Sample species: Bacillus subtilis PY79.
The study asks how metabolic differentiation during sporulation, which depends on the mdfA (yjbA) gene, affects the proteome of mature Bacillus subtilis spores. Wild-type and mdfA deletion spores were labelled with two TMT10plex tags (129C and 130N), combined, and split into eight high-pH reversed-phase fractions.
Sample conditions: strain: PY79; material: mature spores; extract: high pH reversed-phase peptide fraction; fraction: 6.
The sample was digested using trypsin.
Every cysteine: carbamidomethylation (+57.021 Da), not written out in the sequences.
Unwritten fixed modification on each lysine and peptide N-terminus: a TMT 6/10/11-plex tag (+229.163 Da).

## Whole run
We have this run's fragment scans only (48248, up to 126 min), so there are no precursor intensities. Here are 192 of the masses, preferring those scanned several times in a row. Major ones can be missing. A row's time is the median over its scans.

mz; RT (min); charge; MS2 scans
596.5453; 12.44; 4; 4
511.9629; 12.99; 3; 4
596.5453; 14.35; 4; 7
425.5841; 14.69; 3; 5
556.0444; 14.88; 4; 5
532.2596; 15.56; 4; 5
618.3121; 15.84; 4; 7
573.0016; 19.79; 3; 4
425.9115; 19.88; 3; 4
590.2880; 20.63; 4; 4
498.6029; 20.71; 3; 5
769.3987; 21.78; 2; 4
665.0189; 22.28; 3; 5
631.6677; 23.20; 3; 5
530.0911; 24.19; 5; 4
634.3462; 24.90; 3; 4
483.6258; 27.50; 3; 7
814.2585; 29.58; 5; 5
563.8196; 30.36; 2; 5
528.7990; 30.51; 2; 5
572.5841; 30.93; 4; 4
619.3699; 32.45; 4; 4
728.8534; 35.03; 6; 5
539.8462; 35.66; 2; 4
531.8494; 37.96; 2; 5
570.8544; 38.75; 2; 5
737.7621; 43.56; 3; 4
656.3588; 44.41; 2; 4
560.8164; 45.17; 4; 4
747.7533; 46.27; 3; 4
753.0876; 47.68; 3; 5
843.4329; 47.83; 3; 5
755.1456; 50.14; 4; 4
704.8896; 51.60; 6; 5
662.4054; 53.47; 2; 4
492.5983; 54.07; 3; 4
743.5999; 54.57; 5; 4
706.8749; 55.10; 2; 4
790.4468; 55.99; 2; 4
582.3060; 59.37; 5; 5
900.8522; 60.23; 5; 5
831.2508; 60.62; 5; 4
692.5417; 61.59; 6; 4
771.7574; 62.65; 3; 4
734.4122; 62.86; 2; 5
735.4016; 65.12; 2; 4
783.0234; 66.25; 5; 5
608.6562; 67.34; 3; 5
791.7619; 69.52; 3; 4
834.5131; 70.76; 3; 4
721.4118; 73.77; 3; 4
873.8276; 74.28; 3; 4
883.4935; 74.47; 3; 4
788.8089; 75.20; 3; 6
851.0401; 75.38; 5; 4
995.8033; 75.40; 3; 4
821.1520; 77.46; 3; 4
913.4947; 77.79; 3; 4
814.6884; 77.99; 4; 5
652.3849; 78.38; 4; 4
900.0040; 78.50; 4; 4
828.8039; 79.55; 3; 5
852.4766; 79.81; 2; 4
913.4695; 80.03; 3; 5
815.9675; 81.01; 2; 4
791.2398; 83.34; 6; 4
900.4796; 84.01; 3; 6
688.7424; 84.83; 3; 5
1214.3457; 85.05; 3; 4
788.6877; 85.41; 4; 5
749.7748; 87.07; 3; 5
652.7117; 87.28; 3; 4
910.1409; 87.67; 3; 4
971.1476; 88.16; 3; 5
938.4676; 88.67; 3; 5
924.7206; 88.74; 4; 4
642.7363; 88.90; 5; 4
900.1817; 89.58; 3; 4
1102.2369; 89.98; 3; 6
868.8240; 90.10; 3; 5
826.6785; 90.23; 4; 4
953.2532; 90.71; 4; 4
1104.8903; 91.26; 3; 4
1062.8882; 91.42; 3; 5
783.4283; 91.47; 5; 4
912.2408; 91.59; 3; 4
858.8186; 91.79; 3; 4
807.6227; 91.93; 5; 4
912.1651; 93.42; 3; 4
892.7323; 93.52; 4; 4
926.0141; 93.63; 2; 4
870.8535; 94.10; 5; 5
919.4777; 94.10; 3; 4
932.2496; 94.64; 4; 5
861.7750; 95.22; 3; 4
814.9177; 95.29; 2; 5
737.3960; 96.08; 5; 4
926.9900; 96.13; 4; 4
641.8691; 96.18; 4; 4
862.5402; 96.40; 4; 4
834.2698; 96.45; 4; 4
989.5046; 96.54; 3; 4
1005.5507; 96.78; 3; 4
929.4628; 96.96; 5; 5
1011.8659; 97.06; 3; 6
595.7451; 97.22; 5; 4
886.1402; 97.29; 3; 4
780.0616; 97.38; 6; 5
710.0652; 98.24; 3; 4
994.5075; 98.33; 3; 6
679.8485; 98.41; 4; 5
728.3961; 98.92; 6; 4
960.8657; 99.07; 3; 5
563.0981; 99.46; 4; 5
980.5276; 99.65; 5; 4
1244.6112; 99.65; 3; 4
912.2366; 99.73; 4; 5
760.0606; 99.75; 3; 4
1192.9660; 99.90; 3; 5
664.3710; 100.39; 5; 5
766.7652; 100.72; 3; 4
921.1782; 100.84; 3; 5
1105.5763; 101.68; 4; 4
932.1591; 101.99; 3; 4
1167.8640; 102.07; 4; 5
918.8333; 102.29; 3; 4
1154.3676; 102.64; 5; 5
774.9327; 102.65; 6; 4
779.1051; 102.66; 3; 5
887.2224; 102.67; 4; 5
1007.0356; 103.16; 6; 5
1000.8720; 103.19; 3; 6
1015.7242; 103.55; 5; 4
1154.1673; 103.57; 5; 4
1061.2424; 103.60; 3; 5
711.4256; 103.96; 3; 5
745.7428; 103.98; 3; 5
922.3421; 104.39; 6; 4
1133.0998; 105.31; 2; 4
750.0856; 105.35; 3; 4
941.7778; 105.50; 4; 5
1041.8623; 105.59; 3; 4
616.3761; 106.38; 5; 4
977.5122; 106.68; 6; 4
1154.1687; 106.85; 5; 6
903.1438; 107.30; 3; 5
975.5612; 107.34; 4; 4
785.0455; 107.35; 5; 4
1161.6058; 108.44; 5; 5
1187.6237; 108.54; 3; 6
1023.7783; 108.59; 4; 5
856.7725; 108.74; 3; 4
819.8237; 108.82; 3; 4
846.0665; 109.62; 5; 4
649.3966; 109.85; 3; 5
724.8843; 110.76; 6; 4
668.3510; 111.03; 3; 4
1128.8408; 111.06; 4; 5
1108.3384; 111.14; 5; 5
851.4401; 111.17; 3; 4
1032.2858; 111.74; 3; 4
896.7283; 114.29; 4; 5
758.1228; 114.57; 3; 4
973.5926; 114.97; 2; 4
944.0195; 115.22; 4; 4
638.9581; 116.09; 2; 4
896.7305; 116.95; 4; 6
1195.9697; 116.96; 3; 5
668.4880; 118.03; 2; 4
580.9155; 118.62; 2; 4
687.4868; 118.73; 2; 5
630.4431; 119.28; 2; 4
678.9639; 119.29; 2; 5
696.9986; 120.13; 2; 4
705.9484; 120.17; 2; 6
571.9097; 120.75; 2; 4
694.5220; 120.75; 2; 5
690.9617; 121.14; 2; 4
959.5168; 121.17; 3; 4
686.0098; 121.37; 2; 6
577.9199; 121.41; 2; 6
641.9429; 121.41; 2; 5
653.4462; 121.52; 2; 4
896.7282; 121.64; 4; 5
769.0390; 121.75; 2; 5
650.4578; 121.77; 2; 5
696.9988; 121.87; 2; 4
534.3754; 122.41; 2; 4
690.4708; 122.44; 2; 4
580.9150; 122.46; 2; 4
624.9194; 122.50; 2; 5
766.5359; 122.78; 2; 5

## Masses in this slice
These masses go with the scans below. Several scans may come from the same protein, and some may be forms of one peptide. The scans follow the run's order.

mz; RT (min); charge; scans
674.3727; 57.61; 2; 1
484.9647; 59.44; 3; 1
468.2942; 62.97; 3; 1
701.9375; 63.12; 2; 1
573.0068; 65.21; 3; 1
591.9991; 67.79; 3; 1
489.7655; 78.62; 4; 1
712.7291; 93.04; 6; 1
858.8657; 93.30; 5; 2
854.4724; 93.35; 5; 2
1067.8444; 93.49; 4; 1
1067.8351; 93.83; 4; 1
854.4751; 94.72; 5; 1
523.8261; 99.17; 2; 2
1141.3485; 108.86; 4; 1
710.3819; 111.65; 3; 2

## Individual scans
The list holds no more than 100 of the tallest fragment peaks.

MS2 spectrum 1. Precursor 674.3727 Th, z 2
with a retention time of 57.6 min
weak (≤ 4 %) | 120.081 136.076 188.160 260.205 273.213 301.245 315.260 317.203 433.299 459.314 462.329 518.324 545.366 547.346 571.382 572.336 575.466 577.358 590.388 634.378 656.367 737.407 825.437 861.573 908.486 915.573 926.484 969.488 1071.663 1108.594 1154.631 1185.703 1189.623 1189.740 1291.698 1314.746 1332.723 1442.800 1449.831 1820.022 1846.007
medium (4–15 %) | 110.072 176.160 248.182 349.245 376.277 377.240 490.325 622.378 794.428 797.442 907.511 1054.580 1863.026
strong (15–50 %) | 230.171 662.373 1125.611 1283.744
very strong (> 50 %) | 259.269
Candidates, best first:
1) FLGDYM(ox)K - 90%
Ion assignments: immonium F = 120.081, immonium Y = 136.076, intact tag = 230.171, a1 = 349.245, y1 = 376.277, b1 = 377.240, y2-CH4SO = 459.314, a2 = 462.329, b2 = 490.325, b3 = 547.346, y3-CH4SO = 622.378, a4 = 634.378, b4 = 662.373, y4-CH4SO = 737.407, y5-CH4SO = 794.428, a5 = 797.442, b5 = 825.437, y6-CH4SO = 907.511

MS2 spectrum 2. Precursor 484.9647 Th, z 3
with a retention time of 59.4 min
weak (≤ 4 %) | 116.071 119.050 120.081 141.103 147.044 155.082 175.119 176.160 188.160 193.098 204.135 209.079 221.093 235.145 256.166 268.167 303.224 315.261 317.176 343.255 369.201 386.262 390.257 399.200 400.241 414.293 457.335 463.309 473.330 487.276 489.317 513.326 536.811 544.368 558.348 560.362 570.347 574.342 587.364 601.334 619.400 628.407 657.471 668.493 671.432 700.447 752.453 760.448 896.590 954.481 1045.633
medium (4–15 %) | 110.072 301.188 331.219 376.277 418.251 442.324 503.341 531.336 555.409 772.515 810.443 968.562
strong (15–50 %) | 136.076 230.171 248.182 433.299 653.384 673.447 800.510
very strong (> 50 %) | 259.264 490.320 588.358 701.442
Candidates, best first:
1) TSLGLVYGGK - 99%
Ion assignments: immonium Y = 136.076, internal YG-CO = 193.098, internal YG = 221.093, intact tag = 230.171, a1 = 303.224, b1 = 331.219, y1 = 376.277, a2 = 390.257, b2-H2O = 400.241, b2 = 418.251, y2 = 433.299, y3 = 490.320, a3 = 503.341, b3-H2O = 513.326, b3 = 531.336, a4 = 560.362, b4-H2O = 570.347, b4 = 588.358, y4 = 653.384, a5 = 673.447, b5 = 701.442, y5 = 752.453, a6 = 772.515, b6 = 800.510

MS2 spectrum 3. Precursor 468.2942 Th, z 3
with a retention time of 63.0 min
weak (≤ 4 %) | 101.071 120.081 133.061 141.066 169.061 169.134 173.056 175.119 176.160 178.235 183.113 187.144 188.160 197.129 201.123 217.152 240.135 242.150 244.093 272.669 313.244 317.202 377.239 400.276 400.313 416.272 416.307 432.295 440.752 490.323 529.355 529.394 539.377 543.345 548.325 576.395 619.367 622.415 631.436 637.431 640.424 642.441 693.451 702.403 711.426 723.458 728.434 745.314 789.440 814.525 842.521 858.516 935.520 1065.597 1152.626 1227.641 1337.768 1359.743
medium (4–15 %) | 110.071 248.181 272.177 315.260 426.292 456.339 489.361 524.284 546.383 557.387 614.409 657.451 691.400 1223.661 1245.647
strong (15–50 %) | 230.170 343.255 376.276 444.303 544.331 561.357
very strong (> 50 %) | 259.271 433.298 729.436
Candidates, best first:
1) LTIGDLQGK - 99%
Ion assignments: immonium Q = 101.071, internal GD = 173.056, y2(2+) = 217.152, intact tag = 230.170, internal LQ = 242.150, y3-NH3(2+) = 272.669, a1 = 315.260, b1 = 343.255, y1 = 376.276, y2-NH3 = 416.272, a2 = 416.307, b2-H2O = 426.292, y2 = 433.298, b2 = 444.303, a3 = 529.394, b3-H2O = 539.377, y3-H2O = 543.345, y3-NH3 = 544.331, b3 = 557.387, y3 = 561.357, b4 = 614.409, b5-H2O = 711.426, b5 = 729.436, a6 = 814.525, b6 = 842.521

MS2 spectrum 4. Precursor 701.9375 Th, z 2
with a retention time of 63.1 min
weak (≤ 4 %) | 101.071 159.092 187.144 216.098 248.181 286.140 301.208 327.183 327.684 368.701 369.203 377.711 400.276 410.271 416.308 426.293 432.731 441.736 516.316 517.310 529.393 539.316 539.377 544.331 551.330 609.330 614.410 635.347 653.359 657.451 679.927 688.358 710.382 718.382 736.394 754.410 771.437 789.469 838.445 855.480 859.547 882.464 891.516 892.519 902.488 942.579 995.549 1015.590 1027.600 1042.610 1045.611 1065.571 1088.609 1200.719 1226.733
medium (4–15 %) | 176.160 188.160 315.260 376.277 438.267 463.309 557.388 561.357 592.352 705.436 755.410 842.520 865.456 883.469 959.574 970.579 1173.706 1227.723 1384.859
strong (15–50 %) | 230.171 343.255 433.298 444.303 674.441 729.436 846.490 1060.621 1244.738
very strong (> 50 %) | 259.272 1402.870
The same neutral mass as scan 3, at another charge and at about the same time. The peaks in common include scan 3's b2, b3, b4, b5, b6, y1, y2 and y3.
Candidates, best first:
1) LTIGDLQGK - 99%
Ion assignments: immonium Q = 101.071, intact tag = 230.171, internal IGD = 286.140, a1 = 315.260, b1 = 343.255, y1 = 376.277, a2 = 416.308, b2-H2O = 426.293, y2 = 433.298, b2 = 444.303, a3 = 529.393, b3-H2O = 539.377, y3-NH3 = 544.331, b3 = 557.388, y3 = 561.357, b4 = 614.410, y4 = 674.441, b5 = 729.436, y5 = 789.469, b6 = 842.520, y6 = 846.490, a7 = 942.579, y7 = 959.574, b7 = 970.579, b8 = 1027.600, y8-H2O = 1042.610, y8 = 1060.621, parent = 1402.870

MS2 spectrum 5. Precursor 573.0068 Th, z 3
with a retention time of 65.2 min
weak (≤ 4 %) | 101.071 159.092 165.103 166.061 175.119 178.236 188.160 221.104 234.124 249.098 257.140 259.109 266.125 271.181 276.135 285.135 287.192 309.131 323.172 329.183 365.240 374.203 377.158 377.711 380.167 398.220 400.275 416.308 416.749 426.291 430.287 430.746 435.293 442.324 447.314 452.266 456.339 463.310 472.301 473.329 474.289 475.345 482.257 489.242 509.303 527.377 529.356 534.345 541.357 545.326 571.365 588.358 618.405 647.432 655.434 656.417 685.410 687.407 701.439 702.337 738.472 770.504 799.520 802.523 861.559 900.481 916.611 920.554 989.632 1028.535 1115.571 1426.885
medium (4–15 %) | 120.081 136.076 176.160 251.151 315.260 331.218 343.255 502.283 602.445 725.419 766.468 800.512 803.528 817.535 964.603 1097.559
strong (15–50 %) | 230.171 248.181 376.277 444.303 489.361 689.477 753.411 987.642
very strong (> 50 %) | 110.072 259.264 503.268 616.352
Candidates, best first:
1) GTDLHFQSLIK - 99%
Ion assignments: immonium Q = 101.071, immonium H = 110.072, immonium F = 120.081, intact tag = 230.171, internal LH = 251.151, internal HF-CO = 257.140, internal FQ = 276.135, internal HF = 285.135, b1 = 287.192, internal QSL = 329.183, y1 = 376.277, internal LHF = 398.220, y6-NH3(2+) = 474.289, y2 = 489.361, b3 = 503.268, a4 = 588.358, y3 = 602.445, b4 = 616.352, y4 = 689.477, a5 = 725.419, b5 = 753.411, y5-H2O = 799.520, y5-NH3 = 800.512, y5 = 817.535, b6 = 900.481, y6 = 964.603, b7 = 1028.535, b8-H2O = 1097.559, b8 = 1115.571

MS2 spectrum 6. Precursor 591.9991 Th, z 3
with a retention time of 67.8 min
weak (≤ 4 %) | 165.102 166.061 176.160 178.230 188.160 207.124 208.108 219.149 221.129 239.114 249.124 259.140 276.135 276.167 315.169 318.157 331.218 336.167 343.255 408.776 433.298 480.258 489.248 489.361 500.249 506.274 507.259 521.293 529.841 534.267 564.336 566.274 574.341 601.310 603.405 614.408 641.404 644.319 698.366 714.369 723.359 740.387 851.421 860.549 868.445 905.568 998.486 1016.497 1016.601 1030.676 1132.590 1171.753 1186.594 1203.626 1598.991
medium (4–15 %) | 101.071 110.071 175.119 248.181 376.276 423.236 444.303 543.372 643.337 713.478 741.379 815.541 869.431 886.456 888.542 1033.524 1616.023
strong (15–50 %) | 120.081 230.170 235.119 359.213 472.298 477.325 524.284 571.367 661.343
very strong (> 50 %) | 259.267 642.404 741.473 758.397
Candidates, best first:
1) EIVAVFQPHTFTR - 99%
Ion assignments: immonium Q = 101.071, immonium H = 110.071, immonium F = 120.081, y1 = 175.119, internal PH-CO = 207.124, internal TF-CO = 221.129, intact tag = 230.170, internal PH = 235.119, internal HT = 239.114, internal TF = 249.124, y2-NH3 = 259.140, internal FQ = 276.135, y2 = 276.167, internal PHT-H2O = 318.157, a1 = 331.218, internal PHT = 336.167, b1 = 359.213, y3 = 423.236, a2 = 444.303, b2 = 472.298, y4-H2O = 506.274, y4-NH3 = 507.259, y4 = 524.284, a3 = 543.372, b3 = 571.367, a4 = 614.408, b4 = 642.404, y5-H2O = 643.337, y5-NH3 = 644.319, y5 = 661.343, a5 = 713.478, y6-H2O = 740.387, b5 = 741.473, y6 = 758.397, a6 = 860.549, y7-H2O = 868.445, y7-NH3 = 869.431, y7 = 886.456, b6 = 888.542, y8-NH3 = 1016.497, b7 = 1016.601, y8 = 1033.524, y9 = 1132.590, y10-NH3 = 1186.594, y10 = 1203.626

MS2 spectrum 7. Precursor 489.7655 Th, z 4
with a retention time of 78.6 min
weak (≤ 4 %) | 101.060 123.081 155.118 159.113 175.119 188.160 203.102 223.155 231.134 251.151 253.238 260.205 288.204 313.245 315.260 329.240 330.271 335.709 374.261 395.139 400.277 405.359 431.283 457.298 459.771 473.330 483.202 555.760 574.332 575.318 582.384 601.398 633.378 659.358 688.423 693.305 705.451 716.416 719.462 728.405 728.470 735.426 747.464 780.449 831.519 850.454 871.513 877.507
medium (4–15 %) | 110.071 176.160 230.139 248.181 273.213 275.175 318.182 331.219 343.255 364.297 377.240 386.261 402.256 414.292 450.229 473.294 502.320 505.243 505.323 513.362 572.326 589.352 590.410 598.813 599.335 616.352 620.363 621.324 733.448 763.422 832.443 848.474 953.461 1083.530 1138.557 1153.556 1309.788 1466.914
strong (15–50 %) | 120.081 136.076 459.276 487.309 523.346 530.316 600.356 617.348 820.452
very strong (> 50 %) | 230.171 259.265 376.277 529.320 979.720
Candidates, best first: not identified

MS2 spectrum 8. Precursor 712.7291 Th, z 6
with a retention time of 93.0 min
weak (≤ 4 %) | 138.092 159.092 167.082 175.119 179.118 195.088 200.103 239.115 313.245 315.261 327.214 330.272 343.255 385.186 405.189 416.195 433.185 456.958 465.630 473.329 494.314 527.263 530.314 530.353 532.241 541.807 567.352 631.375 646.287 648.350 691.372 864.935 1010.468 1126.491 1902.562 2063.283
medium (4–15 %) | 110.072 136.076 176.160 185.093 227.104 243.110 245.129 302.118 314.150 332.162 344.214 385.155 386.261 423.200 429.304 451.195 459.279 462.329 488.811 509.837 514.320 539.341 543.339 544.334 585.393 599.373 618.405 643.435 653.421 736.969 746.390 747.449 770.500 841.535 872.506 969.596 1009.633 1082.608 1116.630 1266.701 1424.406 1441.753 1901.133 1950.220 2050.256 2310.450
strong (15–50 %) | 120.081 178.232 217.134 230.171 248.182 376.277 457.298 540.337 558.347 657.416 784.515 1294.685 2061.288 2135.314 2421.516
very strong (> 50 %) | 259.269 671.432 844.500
Candidates, best first:
1) NITILPFSAENIKPGM(ox)TVIAGNAFPDTHPEIEK at M+3 - 60%
2) NITILPFSAEN(deam)IKPGM(ox)TVIAGNAFPDTHPEIEK at M+2 - 15%
3) NITILPFSAENIKP(ox)GMTVIAGNAFPDTHPEIEK at M+3 - 10%
Ion assignments, taking the likeliest candidate: immonium H = 110.072, immonium F = 120.081, internal PF-CO = 217.134, internal PE = 227.104, intact tag = 230.171, internal TH = 239.115, internal AGN = 243.110, internal PF = 245.129, internal PGM(ox) = 302.118, internal AGNA = 314.150, internal PFS = 332.162, b1 = 344.214, y1 = 376.277, a2 = 429.304, internal PDTH = 451.195, b2 = 457.298, a3 = 530.353, internal PFSAE = 532.241, b3-H2O = 540.337, y7(2+) = 541.807, b3 = 558.347, internal NIK = 585.393, y3 = 618.405, a4 = 643.435, internal PFSAEN = 646.287, b4-H2O = 653.421, b4 = 671.432, y4 = 747.449, b5 = 784.515, y5 = 844.500, y7 = 1082.608, y9 = 1294.685, y10 = 1441.753

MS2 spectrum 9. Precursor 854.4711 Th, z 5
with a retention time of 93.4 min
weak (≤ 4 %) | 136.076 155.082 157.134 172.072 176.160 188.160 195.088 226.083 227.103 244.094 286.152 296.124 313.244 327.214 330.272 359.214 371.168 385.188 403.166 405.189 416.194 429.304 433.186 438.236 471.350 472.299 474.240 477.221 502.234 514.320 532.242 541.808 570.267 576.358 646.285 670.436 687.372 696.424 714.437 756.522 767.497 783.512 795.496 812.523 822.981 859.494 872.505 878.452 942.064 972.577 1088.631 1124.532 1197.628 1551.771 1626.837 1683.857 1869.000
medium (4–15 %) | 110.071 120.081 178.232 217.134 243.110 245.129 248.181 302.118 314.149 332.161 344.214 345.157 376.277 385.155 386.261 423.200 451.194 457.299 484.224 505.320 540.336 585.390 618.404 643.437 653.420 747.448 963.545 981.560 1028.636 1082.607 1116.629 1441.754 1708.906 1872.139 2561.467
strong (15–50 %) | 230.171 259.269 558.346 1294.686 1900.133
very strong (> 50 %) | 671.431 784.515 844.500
Candidates, best first:
1) NITILPFSAENIKPGM(ox)TVIAGNAFPDTHPEIEK - 99%
Ion assignments: immonium H = 110.071, immonium F = 120.081, internal PG = 155.082, internal GN = 172.072, internal PF-CO = 217.134, internal EN-H2O = 226.083, internal PE = 227.103, intact tag = 230.171, internal AGN = 243.110, internal EN = 244.094, internal PF = 245.129, internal PGM(ox) = 302.118, internal AGNA = 314.149, internal PFS = 332.161, b1 = 344.214, y1 = 376.277, internal PGM(ox)T = 403.166, a2 = 429.304, internal PDTH = 451.194, b2 = 457.299, internal IK = 471.350, internal PGM(ox)TV = 502.234, y2 = 505.320, internal PFSAE = 532.242, b3-H2O = 540.336, y7(2+) = 541.808, b3 = 558.346, internal NIK = 585.390, y3 = 618.404, a4 = 643.437, internal PFSAEN = 646.285, b4-H2O = 653.420, b4 = 671.431, internal ENIK = 714.437, y4 = 747.448, a5 = 756.522, b5 = 784.515, y5 = 844.500, b13-NH3(2+) = 942.064, y6-H2O = 963.545, y6 = 981.560, b7 = 1028.636, y7 = 1082.607, y8 = 1197.628, y9 = 1294.686, y10 = 1441.754, y12 = 1626.837, y13 = 1683.857, a13 = 1872.139, b13 = 1900.133

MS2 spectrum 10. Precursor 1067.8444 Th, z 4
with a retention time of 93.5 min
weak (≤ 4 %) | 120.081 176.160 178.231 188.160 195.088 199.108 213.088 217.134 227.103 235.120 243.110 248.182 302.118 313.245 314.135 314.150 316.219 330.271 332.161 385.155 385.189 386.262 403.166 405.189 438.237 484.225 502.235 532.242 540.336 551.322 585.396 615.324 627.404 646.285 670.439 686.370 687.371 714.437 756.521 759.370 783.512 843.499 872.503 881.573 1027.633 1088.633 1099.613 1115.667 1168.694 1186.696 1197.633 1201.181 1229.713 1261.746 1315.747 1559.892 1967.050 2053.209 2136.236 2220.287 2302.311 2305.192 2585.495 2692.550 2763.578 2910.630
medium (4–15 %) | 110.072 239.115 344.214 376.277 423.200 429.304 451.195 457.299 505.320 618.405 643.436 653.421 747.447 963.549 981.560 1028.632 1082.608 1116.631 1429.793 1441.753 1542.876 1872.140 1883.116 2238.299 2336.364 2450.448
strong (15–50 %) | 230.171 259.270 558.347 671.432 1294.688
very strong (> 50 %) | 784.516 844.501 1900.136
The same neutral mass as scan 9, in a different charge state and at about the same time. The peaks in common include that scan's y3, y4, y5, y6, y7, y8, y9 and y10.
Candidates, best first:
1) NITILPFSAENIKPGM(ox)TVIAGNAFPDTHPEIEK - 90%
Ion assignments: immonium H = 110.072, immonium F = 120.081, internal PE-CO = 199.108, internal PD = 213.088, internal PE = 227.103, intact tag = 230.171, internal HP = 235.120, internal TH = 239.115, internal AGN = 243.110, internal PGM(ox) = 302.118, internal PDT = 314.135, internal PFS-H2O = 314.150, a1 = 316.219, internal PFS = 332.161, b1 = 344.214, y1 = 376.277, internal PGM(ox)T = 403.166, a2 = 429.304, internal PDTH = 451.195, b2 = 457.299, internal PGM(ox)TV = 502.235, y2 = 505.320, internal PFSAE = 532.242, b3-H2O = 540.336, b3 = 558.347, internal NIK = 585.396, y3 = 618.405, a4 = 643.436, internal PFSAEN = 646.285, b4-H2O = 653.421, b4 = 671.432, internal ENIK = 714.437, y4 = 747.447, a5 = 756.521, b5 = 784.516, y5 = 844.501, b6 = 881.573, y6-H2O = 963.549, y6 = 981.560, b7 = 1028.632, y7 = 1082.608, b8 = 1115.667, b9-H2O = 1168.694, y8 = 1197.633, b18(2+) = 1201.181, y9 = 1294.688, b10 = 1315.747, b11 = 1429.793, y10 = 1441.753, b12 = 1542.876, a13 = 1872.140, b13-NH3 = 1883.116, b13 = 1900.136, y16 = 1967.050, b17-CH4SO = 2238.299, b17 = 2302.311, b19-CH4SO = 2450.448, b20 = 2585.495, b22-CH4SO = 2692.550, b23-CH4SO = 2763.578

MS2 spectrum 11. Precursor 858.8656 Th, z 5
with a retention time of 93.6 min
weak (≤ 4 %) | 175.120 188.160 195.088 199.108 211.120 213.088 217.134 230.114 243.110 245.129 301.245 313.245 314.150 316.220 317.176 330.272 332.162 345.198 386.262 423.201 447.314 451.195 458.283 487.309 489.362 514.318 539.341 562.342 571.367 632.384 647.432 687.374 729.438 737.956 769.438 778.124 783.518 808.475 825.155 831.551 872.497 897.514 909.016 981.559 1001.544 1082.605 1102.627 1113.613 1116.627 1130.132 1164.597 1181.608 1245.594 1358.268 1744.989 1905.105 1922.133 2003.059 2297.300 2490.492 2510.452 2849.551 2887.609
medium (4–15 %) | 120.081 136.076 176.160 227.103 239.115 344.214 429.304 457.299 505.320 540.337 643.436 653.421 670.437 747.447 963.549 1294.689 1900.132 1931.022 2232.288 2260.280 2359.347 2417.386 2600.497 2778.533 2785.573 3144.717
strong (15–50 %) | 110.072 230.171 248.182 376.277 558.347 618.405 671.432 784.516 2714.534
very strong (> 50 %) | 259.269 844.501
Against scan 10, the neutral mass is about 21.94 Da heavier. Shared peaks include scan 10's y1, y2, y3, y4, y5, y6, y7 and y9.
Candidates, best first:
1) NITILPFSAENIKPGM(ox)TVIAGNAFPDTHPEIEK plus a sodium ion in place of a proton (+21.982 Da), site not determined - 75%
2) NITILPFSAENIKP(ox)GMTVIAGNAFPDTHPEIEK plus a sodium ion in place of a proton (+21.982 Da), site not determined - 15%
Ion assignments, taking the likeliest candidate: immonium H = 110.072, immonium F = 120.081, internal PE-CO = 199.108, internal TH-CO = 211.120, internal PD = 213.088, internal PF-CO = 217.134, internal PE = 227.103, intact tag = 230.171, internal TH = 239.115, internal AGN = 243.110, internal PF = 245.129, internal AGNA = 314.150, a1 = 316.220, internal PFS = 332.162, b1 = 344.214, y1 = 376.277, a2 = 429.304, internal PDTH = 451.195, b2 = 457.299, y2-H2O = 487.309, y2 = 505.320, b3-H2O = 540.337, b3 = 558.347, y3 = 618.405, a4 = 643.436, b4-H2O = 653.421, b4 = 671.432, y4-H2O = 729.438, y4 = 747.447, b5 = 784.516, y5 = 844.501, y6-H2O = 963.549, y6 = 981.559, y7 = 1082.605, y9 = 1294.689, b13-NH3 = 1905.105, b13 = 1922.133, b17-CH4SO = 2260.280, b18-CH4SO = 2359.347, b21-CH4SO = 2600.497, b22-CH4SO = 2714.534, b22 = 2778.533, b23-CH4SO = 2785.573, b23 = 2849.551, b26-CH4SO = 3144.717

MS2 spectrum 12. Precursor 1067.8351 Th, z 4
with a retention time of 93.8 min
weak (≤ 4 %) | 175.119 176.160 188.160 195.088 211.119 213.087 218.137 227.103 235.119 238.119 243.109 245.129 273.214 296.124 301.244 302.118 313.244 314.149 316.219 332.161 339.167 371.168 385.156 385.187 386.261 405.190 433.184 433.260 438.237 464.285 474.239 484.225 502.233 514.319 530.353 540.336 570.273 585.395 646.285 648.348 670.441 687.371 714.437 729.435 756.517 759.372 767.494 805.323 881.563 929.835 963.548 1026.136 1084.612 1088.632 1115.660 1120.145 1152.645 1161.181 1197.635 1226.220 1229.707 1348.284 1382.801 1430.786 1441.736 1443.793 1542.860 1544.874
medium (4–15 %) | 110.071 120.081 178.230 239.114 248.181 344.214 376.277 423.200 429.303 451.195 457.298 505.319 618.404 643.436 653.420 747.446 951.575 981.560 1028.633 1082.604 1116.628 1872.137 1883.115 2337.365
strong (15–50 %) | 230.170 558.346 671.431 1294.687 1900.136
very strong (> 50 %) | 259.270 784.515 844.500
Same neutral mass as scan 9, at another charge and at about the same time. Shared peaks include that scan's y2, y3, y4, y5, y6, y7, y8 and y9.
Candidates, best first:
1) NITILPFSAENIKPGM(ox)TVIAGNAFPDTHPEIEK - 98%
Ion assignments: immonium H = 110.071, immonium F = 120.081, internal TH-CO = 211.119, internal PD = 213.087, internal PE = 227.103, intact tag = 230.170, internal HP = 235.119, internal TH = 239.114, internal AGN = 243.109, internal PF = 245.129, internal PGM(ox) = 302.118, internal AGNA = 314.149, a1 = 316.219, internal PFS = 332.161, b1 = 344.214, y1 = 376.277, a2 = 429.303, internal PDTH = 451.195, b2 = 457.298, internal PGM(ox)TV = 502.233, y2 = 505.319, a3 = 530.353, b3-H2O = 540.336, b3 = 558.346, internal NIK = 585.395, y3 = 618.404, a4 = 643.436, internal PFSAEN = 646.285, b4-H2O = 653.420, b4 = 671.431, internal ENIK = 714.437, y4-H2O = 729.435, y4 = 747.446, a5 = 756.517, b5-NH3 = 767.494, b5 = 784.515, y5 = 844.500, b6 = 881.563, y6-H2O = 963.548, y6 = 981.560, b7 = 1028.633, y7 = 1082.604, b8 = 1115.660, y8 = 1197.635, y9 = 1294.687, a13 = 1872.137, b13-NH3 = 1883.115, b13 = 1900.136, b18-CH4SO = 2337.365

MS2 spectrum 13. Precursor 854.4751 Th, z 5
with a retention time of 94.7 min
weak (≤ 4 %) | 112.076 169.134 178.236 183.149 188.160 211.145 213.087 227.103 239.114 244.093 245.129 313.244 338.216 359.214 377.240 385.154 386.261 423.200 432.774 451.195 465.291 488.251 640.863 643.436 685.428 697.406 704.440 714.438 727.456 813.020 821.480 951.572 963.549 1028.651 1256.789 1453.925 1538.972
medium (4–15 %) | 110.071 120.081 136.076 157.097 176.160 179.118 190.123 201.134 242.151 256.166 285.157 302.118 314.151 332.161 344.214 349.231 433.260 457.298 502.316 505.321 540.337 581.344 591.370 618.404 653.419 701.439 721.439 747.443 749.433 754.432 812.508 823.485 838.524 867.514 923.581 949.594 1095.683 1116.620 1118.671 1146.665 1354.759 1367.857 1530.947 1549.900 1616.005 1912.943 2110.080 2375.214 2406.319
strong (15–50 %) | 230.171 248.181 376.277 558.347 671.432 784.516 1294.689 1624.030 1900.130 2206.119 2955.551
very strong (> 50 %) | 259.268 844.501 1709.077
The same neutral mass as scan 10, in a different charge state. Shared peaks include scan 10's b5, b13, y1, y2, y3, y4, y5 and y9.
Candidates, best first:
1) NITILPFSAENIKPGM(ox)TVIAGNAFPDTHPEIEK - 90%
Ion assignments: immonium H = 110.071, immonium F = 120.081, intact tag = 230.171, internal IAG = 242.151, internal PGM(ox) = 302.118, internal PFS-H2O = 314.151, internal PFS = 332.161, b1 = 344.214, y1 = 376.277, internal PDTH = 451.195, b2 = 457.298, y2 = 505.321, b3-H2O = 540.337, b3 = 558.347, y3 = 618.404, a4 = 643.436, b4-H2O = 653.419, b4 = 671.432, internal ENIK = 714.438, y4 = 747.443, b5 = 784.516, y5 = 844.501, y6-H2O = 963.549, y9 = 1294.689, b13 = 1900.130

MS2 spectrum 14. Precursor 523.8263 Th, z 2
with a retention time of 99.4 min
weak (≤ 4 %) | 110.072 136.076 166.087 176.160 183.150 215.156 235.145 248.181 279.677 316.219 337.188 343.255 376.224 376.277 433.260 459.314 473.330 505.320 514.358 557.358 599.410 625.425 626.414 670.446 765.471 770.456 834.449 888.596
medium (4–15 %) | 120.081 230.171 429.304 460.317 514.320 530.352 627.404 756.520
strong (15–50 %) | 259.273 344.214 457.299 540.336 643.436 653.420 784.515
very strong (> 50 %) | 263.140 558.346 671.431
Against scan 12, this peptide measures about 3221.67 Da lighter. Recurring here: scan 12's b1, b2, b3, b4 and b5.
Candidates, best first:
1) NITILPF - 99%
Ion assignments: immonium F = 120.081, y1 = 166.087, intact tag = 230.171, y2 = 263.140, a1 = 316.219, b1 = 344.214, y3 = 376.224, a2 = 429.304, b2 = 457.299, a3 = 530.352, b3-H2O = 540.336, b3 = 558.346, a4 = 643.436, b4-H2O = 653.420, b4 = 671.431, a5 = 756.520, b5 = 784.515

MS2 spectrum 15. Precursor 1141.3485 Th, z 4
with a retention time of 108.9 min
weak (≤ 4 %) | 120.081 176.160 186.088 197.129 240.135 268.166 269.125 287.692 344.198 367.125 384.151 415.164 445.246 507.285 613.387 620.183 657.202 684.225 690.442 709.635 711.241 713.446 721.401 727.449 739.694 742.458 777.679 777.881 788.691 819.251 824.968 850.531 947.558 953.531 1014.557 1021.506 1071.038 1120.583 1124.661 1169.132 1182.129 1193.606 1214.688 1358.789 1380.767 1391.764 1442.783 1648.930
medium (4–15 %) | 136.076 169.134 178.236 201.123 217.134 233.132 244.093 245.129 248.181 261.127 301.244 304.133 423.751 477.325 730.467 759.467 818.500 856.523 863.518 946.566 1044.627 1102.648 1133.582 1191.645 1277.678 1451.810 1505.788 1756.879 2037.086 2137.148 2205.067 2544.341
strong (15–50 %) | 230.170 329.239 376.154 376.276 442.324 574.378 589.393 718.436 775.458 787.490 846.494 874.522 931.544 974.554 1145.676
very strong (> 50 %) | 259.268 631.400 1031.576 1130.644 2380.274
Candidates, best first: no confident match

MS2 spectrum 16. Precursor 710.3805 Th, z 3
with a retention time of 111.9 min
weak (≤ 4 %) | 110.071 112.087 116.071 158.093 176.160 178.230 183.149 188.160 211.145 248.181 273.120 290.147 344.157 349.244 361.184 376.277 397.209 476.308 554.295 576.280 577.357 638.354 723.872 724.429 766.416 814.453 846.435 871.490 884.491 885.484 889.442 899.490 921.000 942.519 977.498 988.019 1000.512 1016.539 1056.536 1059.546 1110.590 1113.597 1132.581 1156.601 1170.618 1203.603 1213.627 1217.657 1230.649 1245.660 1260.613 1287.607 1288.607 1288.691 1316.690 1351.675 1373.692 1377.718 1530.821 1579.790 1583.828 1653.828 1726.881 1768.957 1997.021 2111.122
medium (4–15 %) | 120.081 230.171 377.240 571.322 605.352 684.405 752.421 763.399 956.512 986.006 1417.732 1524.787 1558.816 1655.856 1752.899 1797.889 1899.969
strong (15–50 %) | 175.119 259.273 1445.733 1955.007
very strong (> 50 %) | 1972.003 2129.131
Candidates, best first: unidentified

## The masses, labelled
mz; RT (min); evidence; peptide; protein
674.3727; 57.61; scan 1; FLGDYM(ox)K; murC
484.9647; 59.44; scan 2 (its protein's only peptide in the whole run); TSLGLVYGGK; ddlA (rests on one peptide)
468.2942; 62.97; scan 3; LTIGDLQGK; murC
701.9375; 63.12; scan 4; LTIGDLQGK; murC
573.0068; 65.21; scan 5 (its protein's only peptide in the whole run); GTDLHFQSLIK; fadM (rests on one peptide)
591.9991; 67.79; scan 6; EIVAVFQPHTFTR; murC
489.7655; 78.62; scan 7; unlabelled; -
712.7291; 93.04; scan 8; NITILPFSAENIKPGM(ox)TVIAGNAFPDTHPEIEK at M+3 (modification uncertain); murC
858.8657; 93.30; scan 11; NITILPFSAENIKPGM(ox)TVIAGNAFPDTHPEIEK with a sodium ion in place of a proton (+21.982 Da); the site is not settled (site uncertain); murC
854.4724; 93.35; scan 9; NITILPFSAENIKPGM(ox)TVIAGNAFPDTHPEIEK; murC
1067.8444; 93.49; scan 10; NITILPFSAENIKPGM(ox)TVIAGNAFPDTHPEIEK; murC
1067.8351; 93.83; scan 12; NITILPFSAENIKPGM(ox)TVIAGNAFPDTHPEIEK; murC
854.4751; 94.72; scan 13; NITILPFSAENIKPGM(ox)TVIAGNAFPDTHPEIEK; murC
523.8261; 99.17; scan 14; NITILPF; murC
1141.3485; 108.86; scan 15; unlabelled; -
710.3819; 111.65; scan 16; unlabelled; -

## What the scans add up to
- Scans 1, 3, 4, 6, 8, 9, 10, 11, 12, 13 and 14: 5 peptides of UDP-N-acetylmuramate--L-alanine ligase (murC, P40778). These scans cover residues 47-79, 93-99, 335-347 and 381-389 of its 432 residues.